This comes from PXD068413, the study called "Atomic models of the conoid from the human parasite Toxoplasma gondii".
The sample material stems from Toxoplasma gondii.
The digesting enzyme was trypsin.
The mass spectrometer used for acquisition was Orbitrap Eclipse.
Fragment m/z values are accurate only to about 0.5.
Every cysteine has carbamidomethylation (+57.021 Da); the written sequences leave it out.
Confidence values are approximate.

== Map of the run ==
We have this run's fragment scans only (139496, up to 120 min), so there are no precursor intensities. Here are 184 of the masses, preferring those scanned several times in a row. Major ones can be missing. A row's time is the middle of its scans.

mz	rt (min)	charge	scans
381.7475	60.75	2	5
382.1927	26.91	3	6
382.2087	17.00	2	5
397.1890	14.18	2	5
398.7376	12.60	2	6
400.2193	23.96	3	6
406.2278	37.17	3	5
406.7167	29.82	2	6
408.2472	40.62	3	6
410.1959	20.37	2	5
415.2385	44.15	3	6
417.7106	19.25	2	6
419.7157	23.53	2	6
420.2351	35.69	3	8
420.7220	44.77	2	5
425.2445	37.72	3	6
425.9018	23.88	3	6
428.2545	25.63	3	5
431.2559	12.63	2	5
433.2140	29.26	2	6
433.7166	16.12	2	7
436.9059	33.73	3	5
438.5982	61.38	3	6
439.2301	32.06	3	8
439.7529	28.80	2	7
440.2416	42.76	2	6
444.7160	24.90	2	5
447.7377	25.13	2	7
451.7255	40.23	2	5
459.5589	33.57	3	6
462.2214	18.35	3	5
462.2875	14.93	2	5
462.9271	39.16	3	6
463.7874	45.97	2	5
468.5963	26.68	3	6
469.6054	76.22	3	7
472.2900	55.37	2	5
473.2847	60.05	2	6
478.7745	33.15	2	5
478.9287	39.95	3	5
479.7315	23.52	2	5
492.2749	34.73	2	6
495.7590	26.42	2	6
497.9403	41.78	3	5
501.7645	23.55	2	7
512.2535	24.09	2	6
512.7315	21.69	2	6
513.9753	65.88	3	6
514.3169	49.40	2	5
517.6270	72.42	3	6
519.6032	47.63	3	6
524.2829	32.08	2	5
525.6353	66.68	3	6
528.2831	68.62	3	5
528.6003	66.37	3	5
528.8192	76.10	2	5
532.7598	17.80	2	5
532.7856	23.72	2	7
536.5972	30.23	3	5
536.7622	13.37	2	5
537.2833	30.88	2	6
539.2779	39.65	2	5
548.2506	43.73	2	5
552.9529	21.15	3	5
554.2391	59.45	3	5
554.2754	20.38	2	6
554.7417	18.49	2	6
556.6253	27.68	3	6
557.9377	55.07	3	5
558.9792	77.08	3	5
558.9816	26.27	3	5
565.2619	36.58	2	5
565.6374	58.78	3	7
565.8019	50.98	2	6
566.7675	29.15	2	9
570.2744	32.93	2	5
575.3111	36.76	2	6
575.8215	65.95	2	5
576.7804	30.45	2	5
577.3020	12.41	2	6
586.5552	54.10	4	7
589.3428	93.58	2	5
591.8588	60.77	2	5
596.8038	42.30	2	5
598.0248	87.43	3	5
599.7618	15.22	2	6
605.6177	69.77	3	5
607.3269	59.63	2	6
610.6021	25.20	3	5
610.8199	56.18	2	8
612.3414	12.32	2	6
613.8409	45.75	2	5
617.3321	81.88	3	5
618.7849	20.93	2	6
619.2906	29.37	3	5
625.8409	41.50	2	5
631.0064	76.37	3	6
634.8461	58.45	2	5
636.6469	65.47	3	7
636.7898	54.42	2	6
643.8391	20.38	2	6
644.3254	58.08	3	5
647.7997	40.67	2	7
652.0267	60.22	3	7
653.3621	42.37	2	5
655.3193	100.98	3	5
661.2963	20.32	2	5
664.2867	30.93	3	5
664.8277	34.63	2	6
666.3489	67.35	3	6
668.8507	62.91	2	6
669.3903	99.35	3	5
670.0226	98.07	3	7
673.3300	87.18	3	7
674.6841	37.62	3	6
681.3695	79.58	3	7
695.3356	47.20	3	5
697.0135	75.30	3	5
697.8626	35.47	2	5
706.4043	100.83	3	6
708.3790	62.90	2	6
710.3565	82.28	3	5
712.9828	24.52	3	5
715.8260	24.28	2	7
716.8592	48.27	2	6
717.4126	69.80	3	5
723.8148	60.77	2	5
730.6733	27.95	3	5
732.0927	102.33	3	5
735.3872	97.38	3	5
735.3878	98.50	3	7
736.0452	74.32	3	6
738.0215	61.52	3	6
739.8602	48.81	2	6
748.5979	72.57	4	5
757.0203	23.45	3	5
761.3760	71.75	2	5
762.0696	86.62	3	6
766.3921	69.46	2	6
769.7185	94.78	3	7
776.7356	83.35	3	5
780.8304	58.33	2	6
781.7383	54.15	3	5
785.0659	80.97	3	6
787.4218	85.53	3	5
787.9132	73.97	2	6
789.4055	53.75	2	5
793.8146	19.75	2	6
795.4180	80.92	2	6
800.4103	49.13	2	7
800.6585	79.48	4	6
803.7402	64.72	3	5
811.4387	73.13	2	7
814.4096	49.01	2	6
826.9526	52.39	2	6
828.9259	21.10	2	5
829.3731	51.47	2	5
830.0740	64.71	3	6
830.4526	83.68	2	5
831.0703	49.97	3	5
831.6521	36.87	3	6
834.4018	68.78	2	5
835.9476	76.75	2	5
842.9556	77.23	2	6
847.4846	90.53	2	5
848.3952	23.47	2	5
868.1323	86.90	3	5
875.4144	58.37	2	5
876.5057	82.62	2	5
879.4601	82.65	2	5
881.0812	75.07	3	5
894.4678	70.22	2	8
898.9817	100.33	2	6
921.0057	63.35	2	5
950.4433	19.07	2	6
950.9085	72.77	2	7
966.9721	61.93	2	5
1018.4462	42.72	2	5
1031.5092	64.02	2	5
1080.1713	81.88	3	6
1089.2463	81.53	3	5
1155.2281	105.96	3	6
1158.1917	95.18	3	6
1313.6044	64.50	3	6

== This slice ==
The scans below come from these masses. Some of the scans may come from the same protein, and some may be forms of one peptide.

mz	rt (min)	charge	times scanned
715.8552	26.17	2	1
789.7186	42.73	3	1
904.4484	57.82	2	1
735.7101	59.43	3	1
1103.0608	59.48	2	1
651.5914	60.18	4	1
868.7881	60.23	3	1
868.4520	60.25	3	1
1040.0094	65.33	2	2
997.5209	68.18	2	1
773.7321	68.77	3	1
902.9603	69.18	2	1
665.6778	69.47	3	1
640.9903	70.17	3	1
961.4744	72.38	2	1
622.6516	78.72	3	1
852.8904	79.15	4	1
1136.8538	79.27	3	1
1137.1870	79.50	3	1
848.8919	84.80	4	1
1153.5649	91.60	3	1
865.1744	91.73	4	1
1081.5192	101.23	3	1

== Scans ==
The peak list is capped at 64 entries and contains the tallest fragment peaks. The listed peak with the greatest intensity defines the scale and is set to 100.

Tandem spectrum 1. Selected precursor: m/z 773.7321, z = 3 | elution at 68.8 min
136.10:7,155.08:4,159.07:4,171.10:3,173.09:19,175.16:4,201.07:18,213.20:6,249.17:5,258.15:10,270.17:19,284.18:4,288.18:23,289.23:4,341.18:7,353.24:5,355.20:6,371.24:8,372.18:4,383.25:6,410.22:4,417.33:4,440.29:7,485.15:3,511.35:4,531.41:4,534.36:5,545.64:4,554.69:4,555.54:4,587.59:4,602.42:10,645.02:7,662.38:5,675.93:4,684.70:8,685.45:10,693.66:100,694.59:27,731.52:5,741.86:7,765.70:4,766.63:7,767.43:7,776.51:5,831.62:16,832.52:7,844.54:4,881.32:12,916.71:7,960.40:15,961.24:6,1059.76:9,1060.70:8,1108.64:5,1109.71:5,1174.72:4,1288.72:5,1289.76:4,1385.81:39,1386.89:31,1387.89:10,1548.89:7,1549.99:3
Leading candidate: AESISAVLYPNDNTLEGKELR - almost certain, 98%
Interpreted peaks:
175.16  y1
417.33  y3
602.42  y5
731.52  y6
844.54  y7
1059.76  y9
1174.72  y10
1288.72  y11
645.02  y11²⁺
1385.81  y12
693.66  y12²⁺
1548.89  y13
831.62  y14²⁺
881.32  y15²⁺
960.40  y17²⁺
201.07  b2
383.25  b4-H2O
173.09  a2
270.17  b3-H2O or y2-H2O
288.18  y2 or b3
136.10  immonium Y
1289.76  y11+i
1386.89  y12+i
1549.99  y13+i

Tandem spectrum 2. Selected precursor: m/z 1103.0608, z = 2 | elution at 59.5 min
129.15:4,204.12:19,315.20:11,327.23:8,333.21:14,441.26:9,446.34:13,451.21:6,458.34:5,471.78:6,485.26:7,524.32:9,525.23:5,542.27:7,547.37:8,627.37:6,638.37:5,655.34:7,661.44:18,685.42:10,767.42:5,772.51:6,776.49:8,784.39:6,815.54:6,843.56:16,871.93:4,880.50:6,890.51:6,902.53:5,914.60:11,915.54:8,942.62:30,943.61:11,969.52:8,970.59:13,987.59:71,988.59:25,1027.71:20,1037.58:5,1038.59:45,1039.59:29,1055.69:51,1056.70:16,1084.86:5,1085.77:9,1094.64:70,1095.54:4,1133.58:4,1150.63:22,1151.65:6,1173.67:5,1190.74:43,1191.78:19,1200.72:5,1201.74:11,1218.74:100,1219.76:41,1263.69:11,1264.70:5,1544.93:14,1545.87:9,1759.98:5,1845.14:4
Leading candidate: QRAESISAVLYPNDNTLEGK - almost certain, 99%
Interpreted peaks:
204.12  y2
333.21  y3
446.34  y4
547.37  y5
661.44  y6
776.49  y7
890.51  y8
987.59  y9
1150.63  y10
1263.69  y11
485.26  b4
685.42  b6
772.51  b7
843.56  b8
942.62  b9
1055.69  b10
1218.74  b11
1544.93  b14
1759.98  b16
880.50  b16²⁺
129.15  y1-H2O
315.20  y3-H2O
969.52  y9-H2O
970.59  y9-NH3
1133.58  y10-NH3
1037.58  b10-H2O
1038.59  b10-NH3
1200.72  b11-H2O
1201.74  b11-NH3
815.54  a8
914.60  a9
1027.71  a10
1190.74  a11
943.61  b9+i
988.59  y9+i
1039.59  b10-NH3+i
1056.70  b10+i
1151.65  y10+i
1219.76  b11+i
1264.70  y11+i
1545.87  b14+i

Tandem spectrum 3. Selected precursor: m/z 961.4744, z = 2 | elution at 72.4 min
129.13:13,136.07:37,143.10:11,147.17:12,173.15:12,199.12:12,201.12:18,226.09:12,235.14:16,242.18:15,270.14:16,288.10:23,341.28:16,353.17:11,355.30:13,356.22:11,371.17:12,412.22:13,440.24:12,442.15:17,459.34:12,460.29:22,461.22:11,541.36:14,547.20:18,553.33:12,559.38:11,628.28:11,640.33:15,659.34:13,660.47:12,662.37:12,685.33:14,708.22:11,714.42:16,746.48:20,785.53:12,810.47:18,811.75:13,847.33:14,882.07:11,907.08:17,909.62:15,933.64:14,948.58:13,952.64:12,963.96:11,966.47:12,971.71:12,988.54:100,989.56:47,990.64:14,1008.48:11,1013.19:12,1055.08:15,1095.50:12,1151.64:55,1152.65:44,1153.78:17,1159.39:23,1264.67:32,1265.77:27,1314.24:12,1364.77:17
Compared with scan 1, this peptide measures about 397.24 Da lighter. The peaks in common include scan 1's b2. Moved by the same mass: that scan's y9 to 662.37 (y6 here), y12 to 988.54 (y9 here), y13 to 1151.64 (y10 here).
Leading candidate: AESISAVLYPNDN[+0.9840]TLEGK - highly likely, 95%
Interpreted peaks:
147.17  y1
547.20  y5
662.37  y6
988.54  y9
1151.64  y10
1264.67  y11
201.12  b2
288.10  b3
559.38  b6
129.13  y1-H2O
270.14  b3-H2O
541.36  b6-H2O
640.33  b7-H2O
173.15  a2
460.29  a5
952.64  precursor-H2O²⁺
136.07  immonium Y
989.56  y9+i
1152.65  y10+i
1265.77  y11+i

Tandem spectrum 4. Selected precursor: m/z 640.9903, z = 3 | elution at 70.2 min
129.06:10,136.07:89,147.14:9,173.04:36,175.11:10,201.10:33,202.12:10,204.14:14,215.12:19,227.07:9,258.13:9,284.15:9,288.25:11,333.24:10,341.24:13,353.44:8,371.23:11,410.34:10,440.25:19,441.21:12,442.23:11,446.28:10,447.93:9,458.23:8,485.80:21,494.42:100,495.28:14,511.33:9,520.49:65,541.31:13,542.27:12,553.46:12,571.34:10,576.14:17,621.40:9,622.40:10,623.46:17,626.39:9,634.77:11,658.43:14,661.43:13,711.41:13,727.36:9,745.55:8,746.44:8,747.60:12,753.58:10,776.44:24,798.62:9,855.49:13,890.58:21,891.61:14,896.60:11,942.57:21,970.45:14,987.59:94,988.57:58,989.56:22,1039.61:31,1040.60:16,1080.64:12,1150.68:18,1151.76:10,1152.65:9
Against scan 3, the neutral mass is about 0.99 Da lighter. The peaks in common include that scan's b2, b3 and y1.
Leading candidate: AESISAVLYPNDNTLEGK - almost certain, 99%
Interpreted peaks:
147.14  y1
204.14  y2
333.24  y3
446.28  y4
661.43  y6
776.44  y7
890.58  y8
987.59  y9
494.42  y9²⁺
1150.68  y10
576.14  y10²⁺
201.10  b2
288.25  b3
658.43  b7
541.31  b6-H2O
753.58  b8-H2O
173.04  a2
136.07  immonium Y
891.61  y8+i
988.57  y9+i
1151.76  y10+i

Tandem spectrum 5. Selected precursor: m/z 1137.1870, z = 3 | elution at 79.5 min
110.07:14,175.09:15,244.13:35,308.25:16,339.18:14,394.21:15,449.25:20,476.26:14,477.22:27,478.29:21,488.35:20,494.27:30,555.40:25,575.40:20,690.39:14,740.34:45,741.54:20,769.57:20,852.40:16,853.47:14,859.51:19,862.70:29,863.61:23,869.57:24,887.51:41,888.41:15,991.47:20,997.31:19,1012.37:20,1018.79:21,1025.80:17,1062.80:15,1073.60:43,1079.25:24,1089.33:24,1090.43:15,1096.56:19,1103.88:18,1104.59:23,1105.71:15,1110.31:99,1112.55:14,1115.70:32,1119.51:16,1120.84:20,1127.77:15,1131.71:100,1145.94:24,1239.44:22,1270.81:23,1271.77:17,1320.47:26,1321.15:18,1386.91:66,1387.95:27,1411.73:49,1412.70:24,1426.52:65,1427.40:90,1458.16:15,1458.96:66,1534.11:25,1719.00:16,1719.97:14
Leading candidate: QVEHPDYWLTM[+15.9949]SNPWEIERPDCTYAVR isolated at M+1 - highly likely, 90%
Interpreted peaks:
175.09  y1
769.57  y6
690.39  y11²⁺
997.31  y16²⁺
1120.84  y18²⁺
1270.81  y20²⁺
1458.16  y23²⁺
494.27  b4
869.57  b7
1320.47  b21²⁺
1119.51  y9-H2O
887.51  y14-H2O²⁺
339.18  b3-H2O
476.26  b4-H2O
477.22  b4-NH3
852.40  b7-NH3
1127.77  b18-H2O²⁺
110.07  immonium H

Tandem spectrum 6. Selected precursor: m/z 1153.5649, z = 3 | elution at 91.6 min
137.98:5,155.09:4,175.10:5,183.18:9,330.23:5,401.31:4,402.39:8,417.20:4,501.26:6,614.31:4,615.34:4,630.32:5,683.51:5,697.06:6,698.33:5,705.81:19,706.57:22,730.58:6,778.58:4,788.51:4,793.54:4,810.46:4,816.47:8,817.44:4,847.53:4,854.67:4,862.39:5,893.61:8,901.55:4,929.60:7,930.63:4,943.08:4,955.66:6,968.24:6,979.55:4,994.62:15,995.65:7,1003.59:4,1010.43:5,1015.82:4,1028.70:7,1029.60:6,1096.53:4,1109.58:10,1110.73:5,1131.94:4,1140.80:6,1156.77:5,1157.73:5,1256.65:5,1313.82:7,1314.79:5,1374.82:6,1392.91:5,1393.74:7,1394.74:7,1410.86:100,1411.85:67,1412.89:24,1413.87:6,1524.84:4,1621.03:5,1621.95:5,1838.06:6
Leading candidate: SKWVEGEIVQAM[+15.9949]AYDNPIPGFDTYNTINLR isolated at M+1 - almost certain, 99%
Interpreted peaks:
730.58  y6
893.61  y7
994.62  y8
1109.58  y9
1313.82  y11
1410.86  y12
705.81  y12²⁺
1621.03  y14
630.32  b5
816.47  b7
929.60  b8
1028.70  b9
1156.77  b10
1374.82  b12
1838.06  b16
968.24  b17²⁺
1392.91  y12-H2O
1393.74  y12-NH3
788.51  a7
402.39  y3 or b3
817.44  b7+i
930.63  b8+i
995.65  y8+i
1029.60  b9+i
1110.73  y9+i
1157.73  b10+i
1314.79  y11+i
1394.74  y12-NH3+i
1411.85  y12+i

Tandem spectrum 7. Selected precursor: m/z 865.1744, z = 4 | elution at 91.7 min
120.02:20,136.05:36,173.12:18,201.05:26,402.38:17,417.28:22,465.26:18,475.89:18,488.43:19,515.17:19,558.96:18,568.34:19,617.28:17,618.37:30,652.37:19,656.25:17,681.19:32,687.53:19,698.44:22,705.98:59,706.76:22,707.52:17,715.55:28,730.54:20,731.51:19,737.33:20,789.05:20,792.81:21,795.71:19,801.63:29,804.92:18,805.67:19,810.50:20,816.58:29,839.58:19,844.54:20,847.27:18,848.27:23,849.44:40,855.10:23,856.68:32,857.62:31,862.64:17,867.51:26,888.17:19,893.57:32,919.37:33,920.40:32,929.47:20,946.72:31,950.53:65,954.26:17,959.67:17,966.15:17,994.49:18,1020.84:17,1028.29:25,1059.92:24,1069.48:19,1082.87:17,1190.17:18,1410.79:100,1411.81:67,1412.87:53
Leading candidate: SKWVEGEIVQAM[+15.9949]AYDNPIPGFDTYNTINLR - highly likely, 90%
Interpreted peaks:
730.54  y6
893.57  y7
994.49  y8
1410.79  y12
705.98  y12²⁺
687.53  b6
816.58  b7
929.47  b8
465.26  b8²⁺
804.92  b14²⁺
862.64  b15²⁺
919.37  b16²⁺
402.38  y3 or b3
515.17  b9²⁺ or y4
120.02  immonium F
136.05  immonium Y
1411.81  y12+i

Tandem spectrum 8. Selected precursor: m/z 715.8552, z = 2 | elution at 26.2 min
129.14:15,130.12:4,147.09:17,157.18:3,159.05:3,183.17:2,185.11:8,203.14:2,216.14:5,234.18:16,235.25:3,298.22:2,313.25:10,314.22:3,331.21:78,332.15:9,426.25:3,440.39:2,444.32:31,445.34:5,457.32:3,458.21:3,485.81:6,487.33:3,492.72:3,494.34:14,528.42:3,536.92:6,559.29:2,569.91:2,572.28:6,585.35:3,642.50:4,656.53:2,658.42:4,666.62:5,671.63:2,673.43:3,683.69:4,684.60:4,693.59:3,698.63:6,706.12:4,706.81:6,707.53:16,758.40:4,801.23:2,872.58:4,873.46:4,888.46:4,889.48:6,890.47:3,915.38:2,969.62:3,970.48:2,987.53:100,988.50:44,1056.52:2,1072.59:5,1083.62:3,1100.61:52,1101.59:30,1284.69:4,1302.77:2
Leading candidate: VSNRDWNDLPSK - almost certain, 99%
Interpreted peaks:
147.09  y1
234.18  y2
331.21  y3
444.32  y4
559.29  y5
673.43  y6
457.32  b4
572.28  b5
758.40  b6
987.53  b8
494.34  b8²⁺
1100.61  b9
1284.69  b11
129.14  y1-H2O
216.14  y2-H2O
313.25  y3-H2O
426.25  y4-H2O
440.39  b4-NH3
1083.62  b9-NH3
1072.59  a9
445.34  y4+i
988.50  b8+i
1101.59  b9+i

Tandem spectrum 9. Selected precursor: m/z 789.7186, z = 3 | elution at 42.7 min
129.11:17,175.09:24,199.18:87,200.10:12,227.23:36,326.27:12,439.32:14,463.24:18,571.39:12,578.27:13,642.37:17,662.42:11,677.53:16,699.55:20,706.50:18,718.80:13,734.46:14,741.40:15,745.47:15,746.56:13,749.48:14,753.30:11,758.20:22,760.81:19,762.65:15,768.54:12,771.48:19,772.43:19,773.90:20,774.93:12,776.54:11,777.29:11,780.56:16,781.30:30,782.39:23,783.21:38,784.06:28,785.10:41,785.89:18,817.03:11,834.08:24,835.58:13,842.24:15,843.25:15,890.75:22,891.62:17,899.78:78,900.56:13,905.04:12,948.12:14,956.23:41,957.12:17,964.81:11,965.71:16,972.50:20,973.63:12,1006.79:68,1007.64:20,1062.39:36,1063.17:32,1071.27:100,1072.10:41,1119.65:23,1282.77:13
Leading candidate: LIETLNDTNAYFHEKDCKR - almost certain, 99%
Interpreted peaks:
175.09  y1
463.24  y3
578.27  y4
706.50  y5
835.58  y6
972.50  y7
1119.65  y8
1282.77  y9
677.53  y10²⁺
734.46  y11²⁺
785.10  y12²⁺
899.78  y14²⁺
956.23  y15²⁺
1006.79  y16²⁺
1071.27  y17²⁺
227.23  b2
439.32  b4-H2O
199.18  a2
771.48  a7
973.63  y7+i

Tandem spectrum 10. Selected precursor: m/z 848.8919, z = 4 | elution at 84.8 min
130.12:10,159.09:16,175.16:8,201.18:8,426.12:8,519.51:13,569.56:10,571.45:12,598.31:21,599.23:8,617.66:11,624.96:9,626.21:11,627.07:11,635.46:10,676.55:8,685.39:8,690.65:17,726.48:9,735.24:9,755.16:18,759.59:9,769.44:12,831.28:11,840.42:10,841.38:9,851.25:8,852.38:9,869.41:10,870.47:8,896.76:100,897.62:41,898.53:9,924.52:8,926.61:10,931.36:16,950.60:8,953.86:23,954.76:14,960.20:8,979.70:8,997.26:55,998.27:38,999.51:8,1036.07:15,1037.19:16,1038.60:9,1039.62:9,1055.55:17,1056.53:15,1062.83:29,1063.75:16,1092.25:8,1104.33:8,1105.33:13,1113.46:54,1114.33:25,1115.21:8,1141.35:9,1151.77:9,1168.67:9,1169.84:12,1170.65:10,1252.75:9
Leading candidate: QVEHPDYWLTMSNPWEIERPDCTYAVR - almost certain, 99%
Interpreted peaks:
175.16  y1
769.44  y6
569.56  y9²⁺
755.16  y12²⁺
953.86  y15²⁺
997.26  y16²⁺
1062.83  y17²⁺
1113.46  y18²⁺
1169.84  y19²⁺
869.41  b7
1055.55  b8
1168.67  b9
635.46  b10²⁺
852.38  b7-NH3
896.76  y14²⁺ or y21³⁺
159.09  immonium W

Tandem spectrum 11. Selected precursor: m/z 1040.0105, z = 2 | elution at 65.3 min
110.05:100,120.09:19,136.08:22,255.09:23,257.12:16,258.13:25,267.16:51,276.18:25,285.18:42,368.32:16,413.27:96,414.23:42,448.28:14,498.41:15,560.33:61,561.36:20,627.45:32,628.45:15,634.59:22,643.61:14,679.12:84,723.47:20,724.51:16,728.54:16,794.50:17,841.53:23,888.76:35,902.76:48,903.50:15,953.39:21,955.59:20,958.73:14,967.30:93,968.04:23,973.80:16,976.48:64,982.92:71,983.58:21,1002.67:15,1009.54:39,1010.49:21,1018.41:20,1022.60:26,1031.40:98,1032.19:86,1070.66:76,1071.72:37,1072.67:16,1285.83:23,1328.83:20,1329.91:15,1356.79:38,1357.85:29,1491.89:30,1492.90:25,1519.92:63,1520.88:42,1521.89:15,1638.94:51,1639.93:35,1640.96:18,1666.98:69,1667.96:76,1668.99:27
Leading candidate: DRLIETLNDTNAYFHEK - almost certain, 99%
Interpreted peaks:
276.18  y2
413.27  y3
560.33  y4
723.47  y5
794.50  y6
1009.54  y8
982.92  y16²⁺
498.41  b4
627.45  b5
728.54  b6
841.53  b7
955.59  b8
1070.66  b9
1285.83  b11
643.61  b11²⁺
1356.79  b12
679.12  b12²⁺
1519.92  b13
1666.98  b14
902.76  b15²⁺
967.30  b16²⁺
973.80  y16-H2O²⁺
255.09  b2-NH3
368.32  b3-NH3
1031.40  precursor-H2O²⁺
110.05  immonium H
120.09  immonium F
136.08  immonium Y
561.36  y4+i
628.45  b5+i
1010.49  y8+i
1071.72  b9+i
1357.85  b12+i
1520.88  b13+i
1667.96  b14+i

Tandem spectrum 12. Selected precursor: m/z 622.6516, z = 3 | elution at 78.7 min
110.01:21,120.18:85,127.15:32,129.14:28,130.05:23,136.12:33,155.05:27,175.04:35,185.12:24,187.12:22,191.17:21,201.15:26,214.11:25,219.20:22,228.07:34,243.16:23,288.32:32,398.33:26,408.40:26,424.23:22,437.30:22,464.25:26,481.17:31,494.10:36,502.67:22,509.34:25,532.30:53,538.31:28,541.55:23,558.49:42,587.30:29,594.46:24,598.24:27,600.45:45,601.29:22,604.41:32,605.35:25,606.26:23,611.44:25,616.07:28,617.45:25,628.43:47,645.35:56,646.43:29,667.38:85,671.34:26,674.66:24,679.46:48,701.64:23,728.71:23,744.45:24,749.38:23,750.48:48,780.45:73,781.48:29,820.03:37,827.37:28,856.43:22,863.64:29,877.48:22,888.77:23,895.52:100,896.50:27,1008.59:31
Leading candidate: AFQNALVNLDIENNYK - almost certain, 99%
Interpreted peaks:
424.23  y3
538.31  y4
667.38  y5
780.45  y6
895.52  y7
1008.59  y8
611.44  y10²⁺
219.20  b2
532.30  b5
645.35  b6
744.45  b7
600.45  b11²⁺
129.14  y1-H2O
877.48  y7-H2O
201.15  b2-H2O
191.17  a2
120.18  immonium F
136.12  immonium Y
646.43  b6+i
781.48  y6+i
896.50  y7+i

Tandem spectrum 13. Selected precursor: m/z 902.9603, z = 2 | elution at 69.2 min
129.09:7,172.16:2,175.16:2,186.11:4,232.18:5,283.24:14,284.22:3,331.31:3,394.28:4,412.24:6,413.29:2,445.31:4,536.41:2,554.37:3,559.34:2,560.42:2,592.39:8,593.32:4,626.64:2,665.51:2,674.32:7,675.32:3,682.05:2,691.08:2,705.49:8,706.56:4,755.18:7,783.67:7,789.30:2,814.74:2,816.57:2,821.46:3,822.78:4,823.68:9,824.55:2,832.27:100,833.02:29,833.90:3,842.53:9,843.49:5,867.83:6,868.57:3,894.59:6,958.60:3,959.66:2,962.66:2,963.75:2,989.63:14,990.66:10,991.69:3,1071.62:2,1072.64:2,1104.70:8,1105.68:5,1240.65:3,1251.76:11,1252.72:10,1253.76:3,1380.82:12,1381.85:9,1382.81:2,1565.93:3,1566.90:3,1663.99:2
Leading candidate: AAPGKEFDFHLFNVGR - almost certain, 99%
Interpreted peaks:
175.16  y1
232.18  y2
331.31  y3
445.31  y4
592.39  y5
705.49  y6
842.53  y7
989.63  y8
1104.70  y9
1251.76  y10
626.64  y10²⁺
1380.82  y11
755.18  y12²⁺
1565.93  y13
783.67  y13²⁺
832.27  y14²⁺
554.37  b6
816.57  b8
536.41  b6-H2O
593.32  y5+i
706.56  y6+i
843.49  y7+i
990.66  y8+i
1105.68  y9+i
1252.72  y10+i
1381.85  y11+i
1566.90  y13+i

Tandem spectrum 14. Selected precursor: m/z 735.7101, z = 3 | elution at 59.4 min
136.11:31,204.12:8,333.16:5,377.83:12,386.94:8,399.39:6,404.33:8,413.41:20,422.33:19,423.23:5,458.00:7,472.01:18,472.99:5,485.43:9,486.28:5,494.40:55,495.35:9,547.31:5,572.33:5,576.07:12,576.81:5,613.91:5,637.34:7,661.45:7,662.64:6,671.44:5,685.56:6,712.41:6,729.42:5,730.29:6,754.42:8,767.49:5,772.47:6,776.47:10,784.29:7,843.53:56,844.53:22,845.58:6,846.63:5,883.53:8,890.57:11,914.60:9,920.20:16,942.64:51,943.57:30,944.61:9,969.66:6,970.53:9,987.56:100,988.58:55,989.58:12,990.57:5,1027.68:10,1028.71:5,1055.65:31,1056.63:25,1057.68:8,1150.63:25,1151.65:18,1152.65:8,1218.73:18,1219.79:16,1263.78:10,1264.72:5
The same neutral mass as scan 2, in a different charge state and at about the same time. Recurring here: that scan's y3, y5, y6, y7, y8, y9, y10 and y11.
Leading candidate: QRAESISAVLYPNDNTLEGK - almost certain, 98%
Interpreted peaks:
204.12  y2
333.16  y3
547.31  y5
661.45  y6
776.47  y7
890.57  y8
987.56  y9
494.40  y9²⁺
1150.63  y10
576.07  y10²⁺
1263.78  y11
572.33  b5
685.56  b6
772.47  b7
386.94  b7²⁺
843.53  b8
422.33  b8²⁺
942.64  b9
472.01  b9²⁺
1055.65  b10
1218.73  b11
970.53  y9-NH3
754.42  b7-H2O
413.41  b8-H2O²⁺
914.60  a9
1027.68  a10
136.11  immonium Y
844.53  b8+i
943.57  b9+i
988.58  y9+i
1056.63  b10+i
1151.65  y10+i
1219.79  b11+i
1264.72  y11+i

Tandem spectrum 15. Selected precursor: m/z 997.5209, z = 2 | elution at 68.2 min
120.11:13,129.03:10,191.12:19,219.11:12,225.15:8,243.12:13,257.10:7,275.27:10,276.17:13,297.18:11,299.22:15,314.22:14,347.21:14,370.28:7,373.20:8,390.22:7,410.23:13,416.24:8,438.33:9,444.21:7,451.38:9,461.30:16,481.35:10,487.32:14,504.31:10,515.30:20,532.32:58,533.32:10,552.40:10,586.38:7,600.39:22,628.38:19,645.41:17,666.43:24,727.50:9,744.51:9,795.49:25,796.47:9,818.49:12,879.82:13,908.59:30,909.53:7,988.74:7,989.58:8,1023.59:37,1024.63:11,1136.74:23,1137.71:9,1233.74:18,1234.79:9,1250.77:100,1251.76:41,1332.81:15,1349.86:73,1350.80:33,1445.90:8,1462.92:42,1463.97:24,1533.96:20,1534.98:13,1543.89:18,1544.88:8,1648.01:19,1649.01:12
Compared with scan 12, the neutral mass is about 128.09 Da heavier. Recurring here: scan 12's b2, b5, b6 and b7. Shifted by that mass: scan 12's y3 to 552.40 (y4 here), y4 to 666.43 (y5 here), y5 to 795.49 (y6 here), y6 to 908.59 (y7 here), y7 to 1023.59 (y8 here).
Leading candidate: AFQNALVNLDIENNYKK - almost certain, 99%
Interpreted peaks:
275.27  y2
438.33  y3
552.40  y4
666.43  y5
795.49  y6
908.59  y7
1023.59  y8
1136.74  y9
1250.77  y10
1349.86  y11
1462.92  y12
1533.96  y13
1648.01  y14
219.11  b2
347.21  b3
461.30  b4
532.32  b5
645.41  b6
744.51  b7
1233.74  y10-NH3
1332.81  y11-NH3
1445.90  y12-NH3
444.21  b4-NH3
515.30  b5-NH3
628.38  b6-NH3
727.50  b7-NH3
191.12  a2
504.31  a5
988.74  precursor-H2O²⁺
120.11  immonium F
533.32  b5+i
796.47  y6+i
909.53  y7+i
1024.63  y8+i
1137.71  y9+i
1234.79  y10-NH3+i
1251.76  y10+i
1350.80  y11+i
1463.97  y12+i
1534.98  y13+i
1649.01  y14+i

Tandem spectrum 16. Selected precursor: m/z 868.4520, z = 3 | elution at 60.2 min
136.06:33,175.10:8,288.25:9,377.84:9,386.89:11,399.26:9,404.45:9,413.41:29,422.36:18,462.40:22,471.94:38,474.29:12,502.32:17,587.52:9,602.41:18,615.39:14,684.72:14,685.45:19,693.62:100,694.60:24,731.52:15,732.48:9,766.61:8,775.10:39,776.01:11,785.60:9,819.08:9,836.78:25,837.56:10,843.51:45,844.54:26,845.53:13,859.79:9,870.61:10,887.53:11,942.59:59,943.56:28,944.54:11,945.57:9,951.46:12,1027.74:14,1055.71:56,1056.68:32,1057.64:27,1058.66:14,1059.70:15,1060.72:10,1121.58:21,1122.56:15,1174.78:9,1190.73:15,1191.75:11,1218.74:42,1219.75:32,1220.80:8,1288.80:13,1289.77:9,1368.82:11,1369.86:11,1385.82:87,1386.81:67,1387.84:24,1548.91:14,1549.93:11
Compared with scan 1, this peptide measures about 284.16 Da heavier. Shared peaks include that scan's y6, y7, y9, y10, y11, y12, y12²⁺ and y13.
Leading candidate: QRAESISAVLYPNDNTLEGKELR - almost certain, 99%
Interpreted peaks:
175.10  y1
288.25  y2
602.41  y5
731.52  y6
844.54  y7
945.57  y8
1059.70  y9
1174.78  y10
1288.80  y11
1385.82  y12
693.62  y12²⁺
1548.91  y13
775.10  y13²⁺
685.45  b6
386.89  b7²⁺
843.51  b8
422.36  b8²⁺
942.59  b9
471.94  b9²⁺
1055.71  b10
1218.74  b11
399.26  y3-H2O
136.06  immonium Y
732.48  y6+i
845.53  y7+i
943.56  b9+i
1056.68  b10+i
1060.72  y9+i
1219.75  b11+i
1289.77  y11+i
1386.81  y12+i
1549.93  y13+i

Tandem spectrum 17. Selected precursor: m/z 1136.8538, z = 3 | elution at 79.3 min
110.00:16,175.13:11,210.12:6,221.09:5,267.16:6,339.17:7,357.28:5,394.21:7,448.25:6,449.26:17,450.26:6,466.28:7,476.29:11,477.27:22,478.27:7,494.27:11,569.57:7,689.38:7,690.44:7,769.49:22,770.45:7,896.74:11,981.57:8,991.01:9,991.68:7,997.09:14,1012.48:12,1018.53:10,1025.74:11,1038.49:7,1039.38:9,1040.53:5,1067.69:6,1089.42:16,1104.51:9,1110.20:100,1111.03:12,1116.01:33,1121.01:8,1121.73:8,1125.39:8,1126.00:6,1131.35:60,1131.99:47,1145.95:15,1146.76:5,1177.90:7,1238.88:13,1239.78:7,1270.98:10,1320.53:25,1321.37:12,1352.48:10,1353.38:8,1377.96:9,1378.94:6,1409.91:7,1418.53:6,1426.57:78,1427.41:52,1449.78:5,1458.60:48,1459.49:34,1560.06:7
Against scan 10, the neutral mass is about 16.00 Da heavier. Shared peaks include scan 10's y1, y6, y9²⁺ and y16²⁺. Moved by the same mass, divided by the ion's charge: that scan's y18²⁺ to 1121.01, y19²⁺ to 1177.90.
Leading candidate: QVEHPDYWLTM[+15.9949]SNPWEIERPDCTYAVR - almost certain, 99%
Interpreted peaks:
175.13  y1
769.49  y6
981.57  y8
569.57  y9²⁺
896.74  y14²⁺
997.09  y16²⁺
1121.01  y18²⁺
1177.90  y19²⁺
1270.98  y20²⁺
1352.48  y21²⁺
1409.91  y22²⁺
1458.60  y23²⁺
1018.53  y24³⁺
357.28  b3
494.27  b4
1320.53  b21²⁺
210.12  b2-H2O
339.17  b3-H2O
476.29  b4-H2O
477.27  b4-NH3
689.38  b6-NH3
1038.49  b8-NH3
466.28  a4
110.00  immonium H
478.27  b4-NH3+i
770.45  y6+i

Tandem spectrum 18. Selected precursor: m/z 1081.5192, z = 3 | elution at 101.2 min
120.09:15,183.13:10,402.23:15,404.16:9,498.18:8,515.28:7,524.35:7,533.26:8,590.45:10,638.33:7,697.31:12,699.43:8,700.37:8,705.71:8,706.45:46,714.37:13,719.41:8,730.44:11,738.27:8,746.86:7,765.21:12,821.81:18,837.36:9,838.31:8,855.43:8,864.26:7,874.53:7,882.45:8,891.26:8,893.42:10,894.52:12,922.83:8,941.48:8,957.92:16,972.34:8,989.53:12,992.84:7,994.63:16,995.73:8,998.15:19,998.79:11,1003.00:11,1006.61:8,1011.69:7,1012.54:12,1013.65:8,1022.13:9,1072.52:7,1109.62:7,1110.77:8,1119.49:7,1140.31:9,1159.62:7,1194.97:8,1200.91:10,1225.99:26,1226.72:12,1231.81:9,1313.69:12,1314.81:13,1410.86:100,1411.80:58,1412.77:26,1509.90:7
Compared with scan 7, this peptide measures about 215.13 Da lighter. Recurring here: scan 7's y6, y7, y8 and y12. Shifted by that mass: scan 7's b8 to 714.37 (b6 here).
Leading candidate: WVEGEIVQAM[+15.9949]AYDNPIPGFDTYNTINLR - highly likely, 90%
Interpreted peaks:
402.23  y3
515.28  y4
730.44  y6
893.42  y7
994.63  y8
1109.62  y9
1313.69  y11
1410.86  y12
714.37  b6
941.48  b8
1012.54  b9
1159.62  b10
998.15  y17-H2O²⁺
697.31  b12²⁺ or b6-NH3
120.09  immonium F
995.73  y8+i
1013.65  b9+i
1411.80  y12+i

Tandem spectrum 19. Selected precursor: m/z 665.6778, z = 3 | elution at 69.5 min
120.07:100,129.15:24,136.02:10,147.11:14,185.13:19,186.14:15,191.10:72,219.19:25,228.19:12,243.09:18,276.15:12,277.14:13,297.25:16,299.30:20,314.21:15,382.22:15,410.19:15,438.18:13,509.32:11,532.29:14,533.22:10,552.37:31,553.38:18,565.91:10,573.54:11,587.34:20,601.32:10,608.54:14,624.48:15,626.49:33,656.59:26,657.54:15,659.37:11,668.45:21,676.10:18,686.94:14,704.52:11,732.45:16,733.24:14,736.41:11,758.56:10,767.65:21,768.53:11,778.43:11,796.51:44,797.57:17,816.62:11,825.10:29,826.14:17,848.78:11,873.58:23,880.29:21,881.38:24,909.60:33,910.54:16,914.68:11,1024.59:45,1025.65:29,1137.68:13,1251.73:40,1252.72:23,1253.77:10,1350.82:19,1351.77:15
Compared with scan 12, this peptide measures about 129.08 Da heavier. The peaks in common include scan 12's b2 and b5. Moved by the same mass: that scan's y3 to 553.38 (y4 here), y5 to 796.51 (y6 here), y6 to 909.60 (y7 here), y7 to 1024.59 (y8 here), y8 to 1137.68 (y9 here).
Leading candidate: AFQNALVNLDIENN[+0.9840]YKK - about even, 50%; or AFQNALVNLDIEN[+0.9840]NYKK - about even, 45%
Same sequence; the site is what is uncertain.
Interpreted peaks, assuming the first:
147.11  y1
553.38  y4
796.51  y6
909.60  y7
1024.59  y8
1137.68  y9
1251.73  y10
626.49  y10²⁺
1350.82  y11
676.10  y11²⁺
732.45  y12²⁺
825.10  y14²⁺
219.19  b2
532.29  b5
129.15  y1-H2O
778.43  y6-H2O
191.10  a2
120.07  immonium F
136.02  immonium Y
797.57  y6+i
910.54  y7+i
1025.65  y8+i
1252.72  y10+i
1351.77  y11+i

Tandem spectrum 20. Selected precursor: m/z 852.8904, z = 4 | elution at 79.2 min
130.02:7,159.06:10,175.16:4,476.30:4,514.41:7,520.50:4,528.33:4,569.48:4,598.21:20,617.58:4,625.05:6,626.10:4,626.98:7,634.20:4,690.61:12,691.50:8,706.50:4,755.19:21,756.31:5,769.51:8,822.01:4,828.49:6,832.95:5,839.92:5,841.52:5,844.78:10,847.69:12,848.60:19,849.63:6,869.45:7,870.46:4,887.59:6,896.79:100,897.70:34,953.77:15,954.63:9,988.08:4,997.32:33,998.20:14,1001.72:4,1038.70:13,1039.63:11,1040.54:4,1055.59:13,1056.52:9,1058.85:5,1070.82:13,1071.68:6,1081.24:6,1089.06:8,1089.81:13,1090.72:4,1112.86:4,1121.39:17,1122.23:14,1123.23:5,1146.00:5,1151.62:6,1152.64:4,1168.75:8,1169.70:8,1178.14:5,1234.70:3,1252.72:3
The same neutral mass as scan 17, in a different charge state and at about the same time. Shared peaks include scan 17's y1, y6, y9²⁺, y14²⁺, y16²⁺ and y18²⁺.
Leading candidate: QVEHPDYWLTM[+15.9949]SNPWEIERPDCTYAVR - almost certain, 99%
Interpreted peaks:
175.16  y1
769.51  y6
569.48  y9²⁺
690.61  y11²⁺
755.19  y12²⁺
896.79  y14²⁺
598.21  y14³⁺
953.77  y15²⁺
997.32  y16²⁺
1070.82  y17²⁺
1121.39  y18²⁺
706.50  b6
869.45  b7
1055.59  b8
528.33  b8²⁺
476.30  b4-H2O
1151.62  b9-NH3
1252.72  b10-NH3
1168.75  b9 or y19-H2O²⁺
159.06  immonium W
870.46  b7+i
1056.52  b8+i
1152.64  b9-NH3+i

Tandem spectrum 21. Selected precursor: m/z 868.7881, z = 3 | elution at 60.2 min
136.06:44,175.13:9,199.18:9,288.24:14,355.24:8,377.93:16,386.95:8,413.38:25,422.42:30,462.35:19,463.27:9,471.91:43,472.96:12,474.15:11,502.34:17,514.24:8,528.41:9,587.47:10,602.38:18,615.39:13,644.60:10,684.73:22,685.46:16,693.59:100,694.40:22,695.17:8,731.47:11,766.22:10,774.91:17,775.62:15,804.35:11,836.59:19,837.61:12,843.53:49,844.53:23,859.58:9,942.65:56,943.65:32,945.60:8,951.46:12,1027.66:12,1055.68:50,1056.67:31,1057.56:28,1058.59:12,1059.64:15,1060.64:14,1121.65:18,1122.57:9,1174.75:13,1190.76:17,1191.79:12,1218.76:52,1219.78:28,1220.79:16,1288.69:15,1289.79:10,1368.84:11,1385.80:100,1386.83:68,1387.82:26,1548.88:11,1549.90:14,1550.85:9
Leading candidate: QRAESISAVLYPNDNTLEGKELR isolated at M+1 - almost certain, 99%
Interpreted peaks:
175.13  y1
288.24  y2
602.38  y5
731.47  y6
844.53  y7
945.60  y8
1059.64  y9
1174.75  y10
1288.69  y11
1385.80  y12
693.59  y12²⁺
1548.88  y13
774.91  y13²⁺
685.46  b6
386.95  b7²⁺
843.53  b8
422.42  b8²⁺
942.65  b9
471.91  b9²⁺
1055.68  b10
1218.76  b11
1027.66  a10
528.41  y4-NH3 or b10²⁺
136.06  immonium Y
943.65  b9+i
1056.67  b10+i
1219.78  b11+i
1289.79  y11+i
1386.83  y12+i

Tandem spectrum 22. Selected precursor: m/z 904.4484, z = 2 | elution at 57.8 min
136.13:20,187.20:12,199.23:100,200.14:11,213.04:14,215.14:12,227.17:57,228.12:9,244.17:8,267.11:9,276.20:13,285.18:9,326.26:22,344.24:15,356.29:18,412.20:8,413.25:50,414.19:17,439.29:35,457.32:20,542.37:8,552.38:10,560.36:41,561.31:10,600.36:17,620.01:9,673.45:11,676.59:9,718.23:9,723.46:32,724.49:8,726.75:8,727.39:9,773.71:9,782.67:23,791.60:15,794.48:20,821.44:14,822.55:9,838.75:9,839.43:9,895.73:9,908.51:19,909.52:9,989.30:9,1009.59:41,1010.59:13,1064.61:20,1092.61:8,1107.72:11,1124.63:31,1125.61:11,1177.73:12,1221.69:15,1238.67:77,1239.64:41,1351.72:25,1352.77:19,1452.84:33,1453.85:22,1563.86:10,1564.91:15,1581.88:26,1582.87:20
Relative to scan 11, this peptide measures about 271.12 Da lighter. The peaks in common include scan 11's y2, y3, y4, y5, y6 and y8. Shifted by that mass: that scan's b4 to 227.17 (b2 here), b5 to 356.29 (b3 here), b6 to 457.32 (b4 here).
Leading candidate: LIETLNDTNAYFHEK - almost certain, 99%
Interpreted peaks:
276.20  y2
413.25  y3
560.36  y4
723.46  y5
794.48  y6
908.51  y7
1009.59  y8
1124.63  y9
1238.67  y10
620.01  y10²⁺
1351.72  y11
676.59  y11²⁺
1452.84  y12
1581.88  y13
791.60  y13²⁺
227.17  b2
356.29  b3
457.32  b4
439.29  b4-H2O
552.38  b5-H2O
199.23  a2
542.37  y4-H2O or a5
895.73  precursor-H2O²⁺
136.13  immonium Y
414.19  y3+i
561.31  y4+i
724.49  y5+i
909.52  y7+i
1010.59  y8+i
1125.61  y9+i
1239.64  y10+i
1352.77  y11+i
1453.85  y12+i
1582.87  y13+i

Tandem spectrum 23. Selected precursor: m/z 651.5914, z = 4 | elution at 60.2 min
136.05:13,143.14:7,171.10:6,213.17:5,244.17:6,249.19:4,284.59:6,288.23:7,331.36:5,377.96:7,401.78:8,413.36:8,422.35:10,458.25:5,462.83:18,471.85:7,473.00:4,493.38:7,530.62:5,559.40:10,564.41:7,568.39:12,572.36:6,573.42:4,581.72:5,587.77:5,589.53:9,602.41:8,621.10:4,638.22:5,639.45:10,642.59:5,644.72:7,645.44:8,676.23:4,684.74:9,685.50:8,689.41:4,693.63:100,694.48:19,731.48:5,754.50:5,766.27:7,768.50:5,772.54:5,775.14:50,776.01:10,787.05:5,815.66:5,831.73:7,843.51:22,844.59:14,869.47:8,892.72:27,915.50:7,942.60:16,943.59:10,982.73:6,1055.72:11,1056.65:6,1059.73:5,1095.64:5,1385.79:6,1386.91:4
The same neutral mass as scan 16, at another charge and at about the same time. Recurring here: scan 16's y2, y5, y6, y7, y9, y12, y12²⁺ and y13²⁺.
Leading candidate: QRAESISAVLYPNDNTLEGKELR - almost certain, 99%
Interpreted peaks:
288.23  y2
602.41  y5
731.48  y6
844.59  y7
1059.73  y9
1385.79  y12
693.63  y12²⁺
775.14  y13²⁺
831.73  y14²⁺
143.14  b2²⁺
572.36  b5
772.54  b7
843.51  b8
422.35  b8²⁺
942.60  b9
471.85  b9²⁺
1055.72  b10
754.50  b7-H2O
413.36  b8-H2O²⁺
462.83  y12³⁺ or b9-H2O²⁺
684.74  y12-H2O²⁺ or y12-NH3²⁺
136.05  immonium Y
943.59  b9+i
1056.65  b10+i
1386.91  y12+i

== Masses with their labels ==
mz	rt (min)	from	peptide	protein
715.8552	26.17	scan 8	VSNRDWNDLPSK	Alpha-1,4 glucan phosphorylase (S8EYF4)
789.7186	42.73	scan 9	LIETLNDTNAYFHEKDCKR	Alpha-1,4 glucan phosphorylase (S8EYF4)
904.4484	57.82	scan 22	LIETLNDTNAYFHEK	Alpha-1,4 glucan phosphorylase (S8EYF4)
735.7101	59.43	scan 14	QRAESISAVLYPNDNTLEGK	Alpha-1,4 glucan phosphorylase (S8EYF4)
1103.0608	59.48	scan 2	QRAESISAVLYPNDNTLEGK	Alpha-1,4 glucan phosphorylase (S8EYF4)
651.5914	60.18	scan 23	QRAESISAVLYPNDNTLEGKELR	Alpha-1,4 glucan phosphorylase (S8EYF4)
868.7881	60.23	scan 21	QRAESISAVLYPNDNTLEGKELR isolated at M+1	Alpha-1,4 glucan phosphorylase (S8EYF4)
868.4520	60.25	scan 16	QRAESISAVLYPNDNTLEGKELR	Alpha-1,4 glucan phosphorylase (S8EYF4)
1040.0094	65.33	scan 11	DRLIETLNDTNAYFHEK	Alpha-1,4 glucan phosphorylase (S8EYF4)
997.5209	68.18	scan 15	AFQNALVNLDIENNYKK	Alpha-1,4 glucan phosphorylase (S8EYF4)
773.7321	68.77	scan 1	AESISAVLYPNDNTLEGKELR	Alpha-1,4 glucan phosphorylase (S8EYF4)
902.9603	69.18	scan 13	AAPGKEFDFHLFNVGR	Alpha-1,4 glucan phosphorylase (S8EYF4)
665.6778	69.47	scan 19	AFQNALVNLDIENN[+0.9840]YKK (site uncertain)	Alpha-1,4 glucan phosphorylase (S8EYF4)
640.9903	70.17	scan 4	AESISAVLYPNDNTLEGK	Alpha-1,4 glucan phosphorylase (S8EYF4)
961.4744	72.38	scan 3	AESISAVLYPNDN[+0.9840]TLEGK	Alpha-1,4 glucan phosphorylase (S8EYF4)
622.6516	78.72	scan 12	AFQNALVNLDIENNYK	Alpha-1,4 glucan phosphorylase (S8EYF4)
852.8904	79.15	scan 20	QVEHPDYWLTM[+15.9949]SNPWEIERPDCTYAVR	Alpha-1,4 glucan phosphorylase (S8EYF4)
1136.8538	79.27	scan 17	QVEHPDYWLTM[+15.9949]SNPWEIERPDCTYAVR	Alpha-1,4 glucan phosphorylase (S8EYF4)
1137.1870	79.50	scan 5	QVEHPDYWLTM[+15.9949]SNPWEIERPDCTYAVR isolated at M+1	Alpha-1,4 glucan phosphorylase (S8EYF4)
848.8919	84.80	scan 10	QVEHPDYWLTMSNPWEIERPDCTYAVR	Alpha-1,4 glucan phosphorylase (S8EYF4)
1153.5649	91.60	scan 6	SKWVEGEIVQAM[+15.9949]AYDNPIPGFDTYNTINLR isolated at M+1	Alpha-1,4 glucan phosphorylase (S8EYF4)
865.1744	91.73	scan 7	SKWVEGEIVQAM[+15.9949]AYDNPIPGFDTYNTINLR	Alpha-1,4 glucan phosphorylase (S8EYF4)
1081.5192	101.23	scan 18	WVEGEIVQAM[+15.9949]AYDNPIPGFDTYNTINLR	Alpha-1,4 glucan phosphorylase (S8EYF4)

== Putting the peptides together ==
- Scans 1, 2, 3, 4, 5, 6, 7, 8, 9, 10, 11, 12, 13, 14, 15, 16, 17, 18, 19, 20, 21, 22 and 23: 14 peptides of Alpha-1,4 glucan phosphorylase (TGME49_310670, S8EYF4). These scans cover residues 104-124, 137-153, 218-244, 262-291, 295-310, 319-341 and 363-374 of its 913 residues.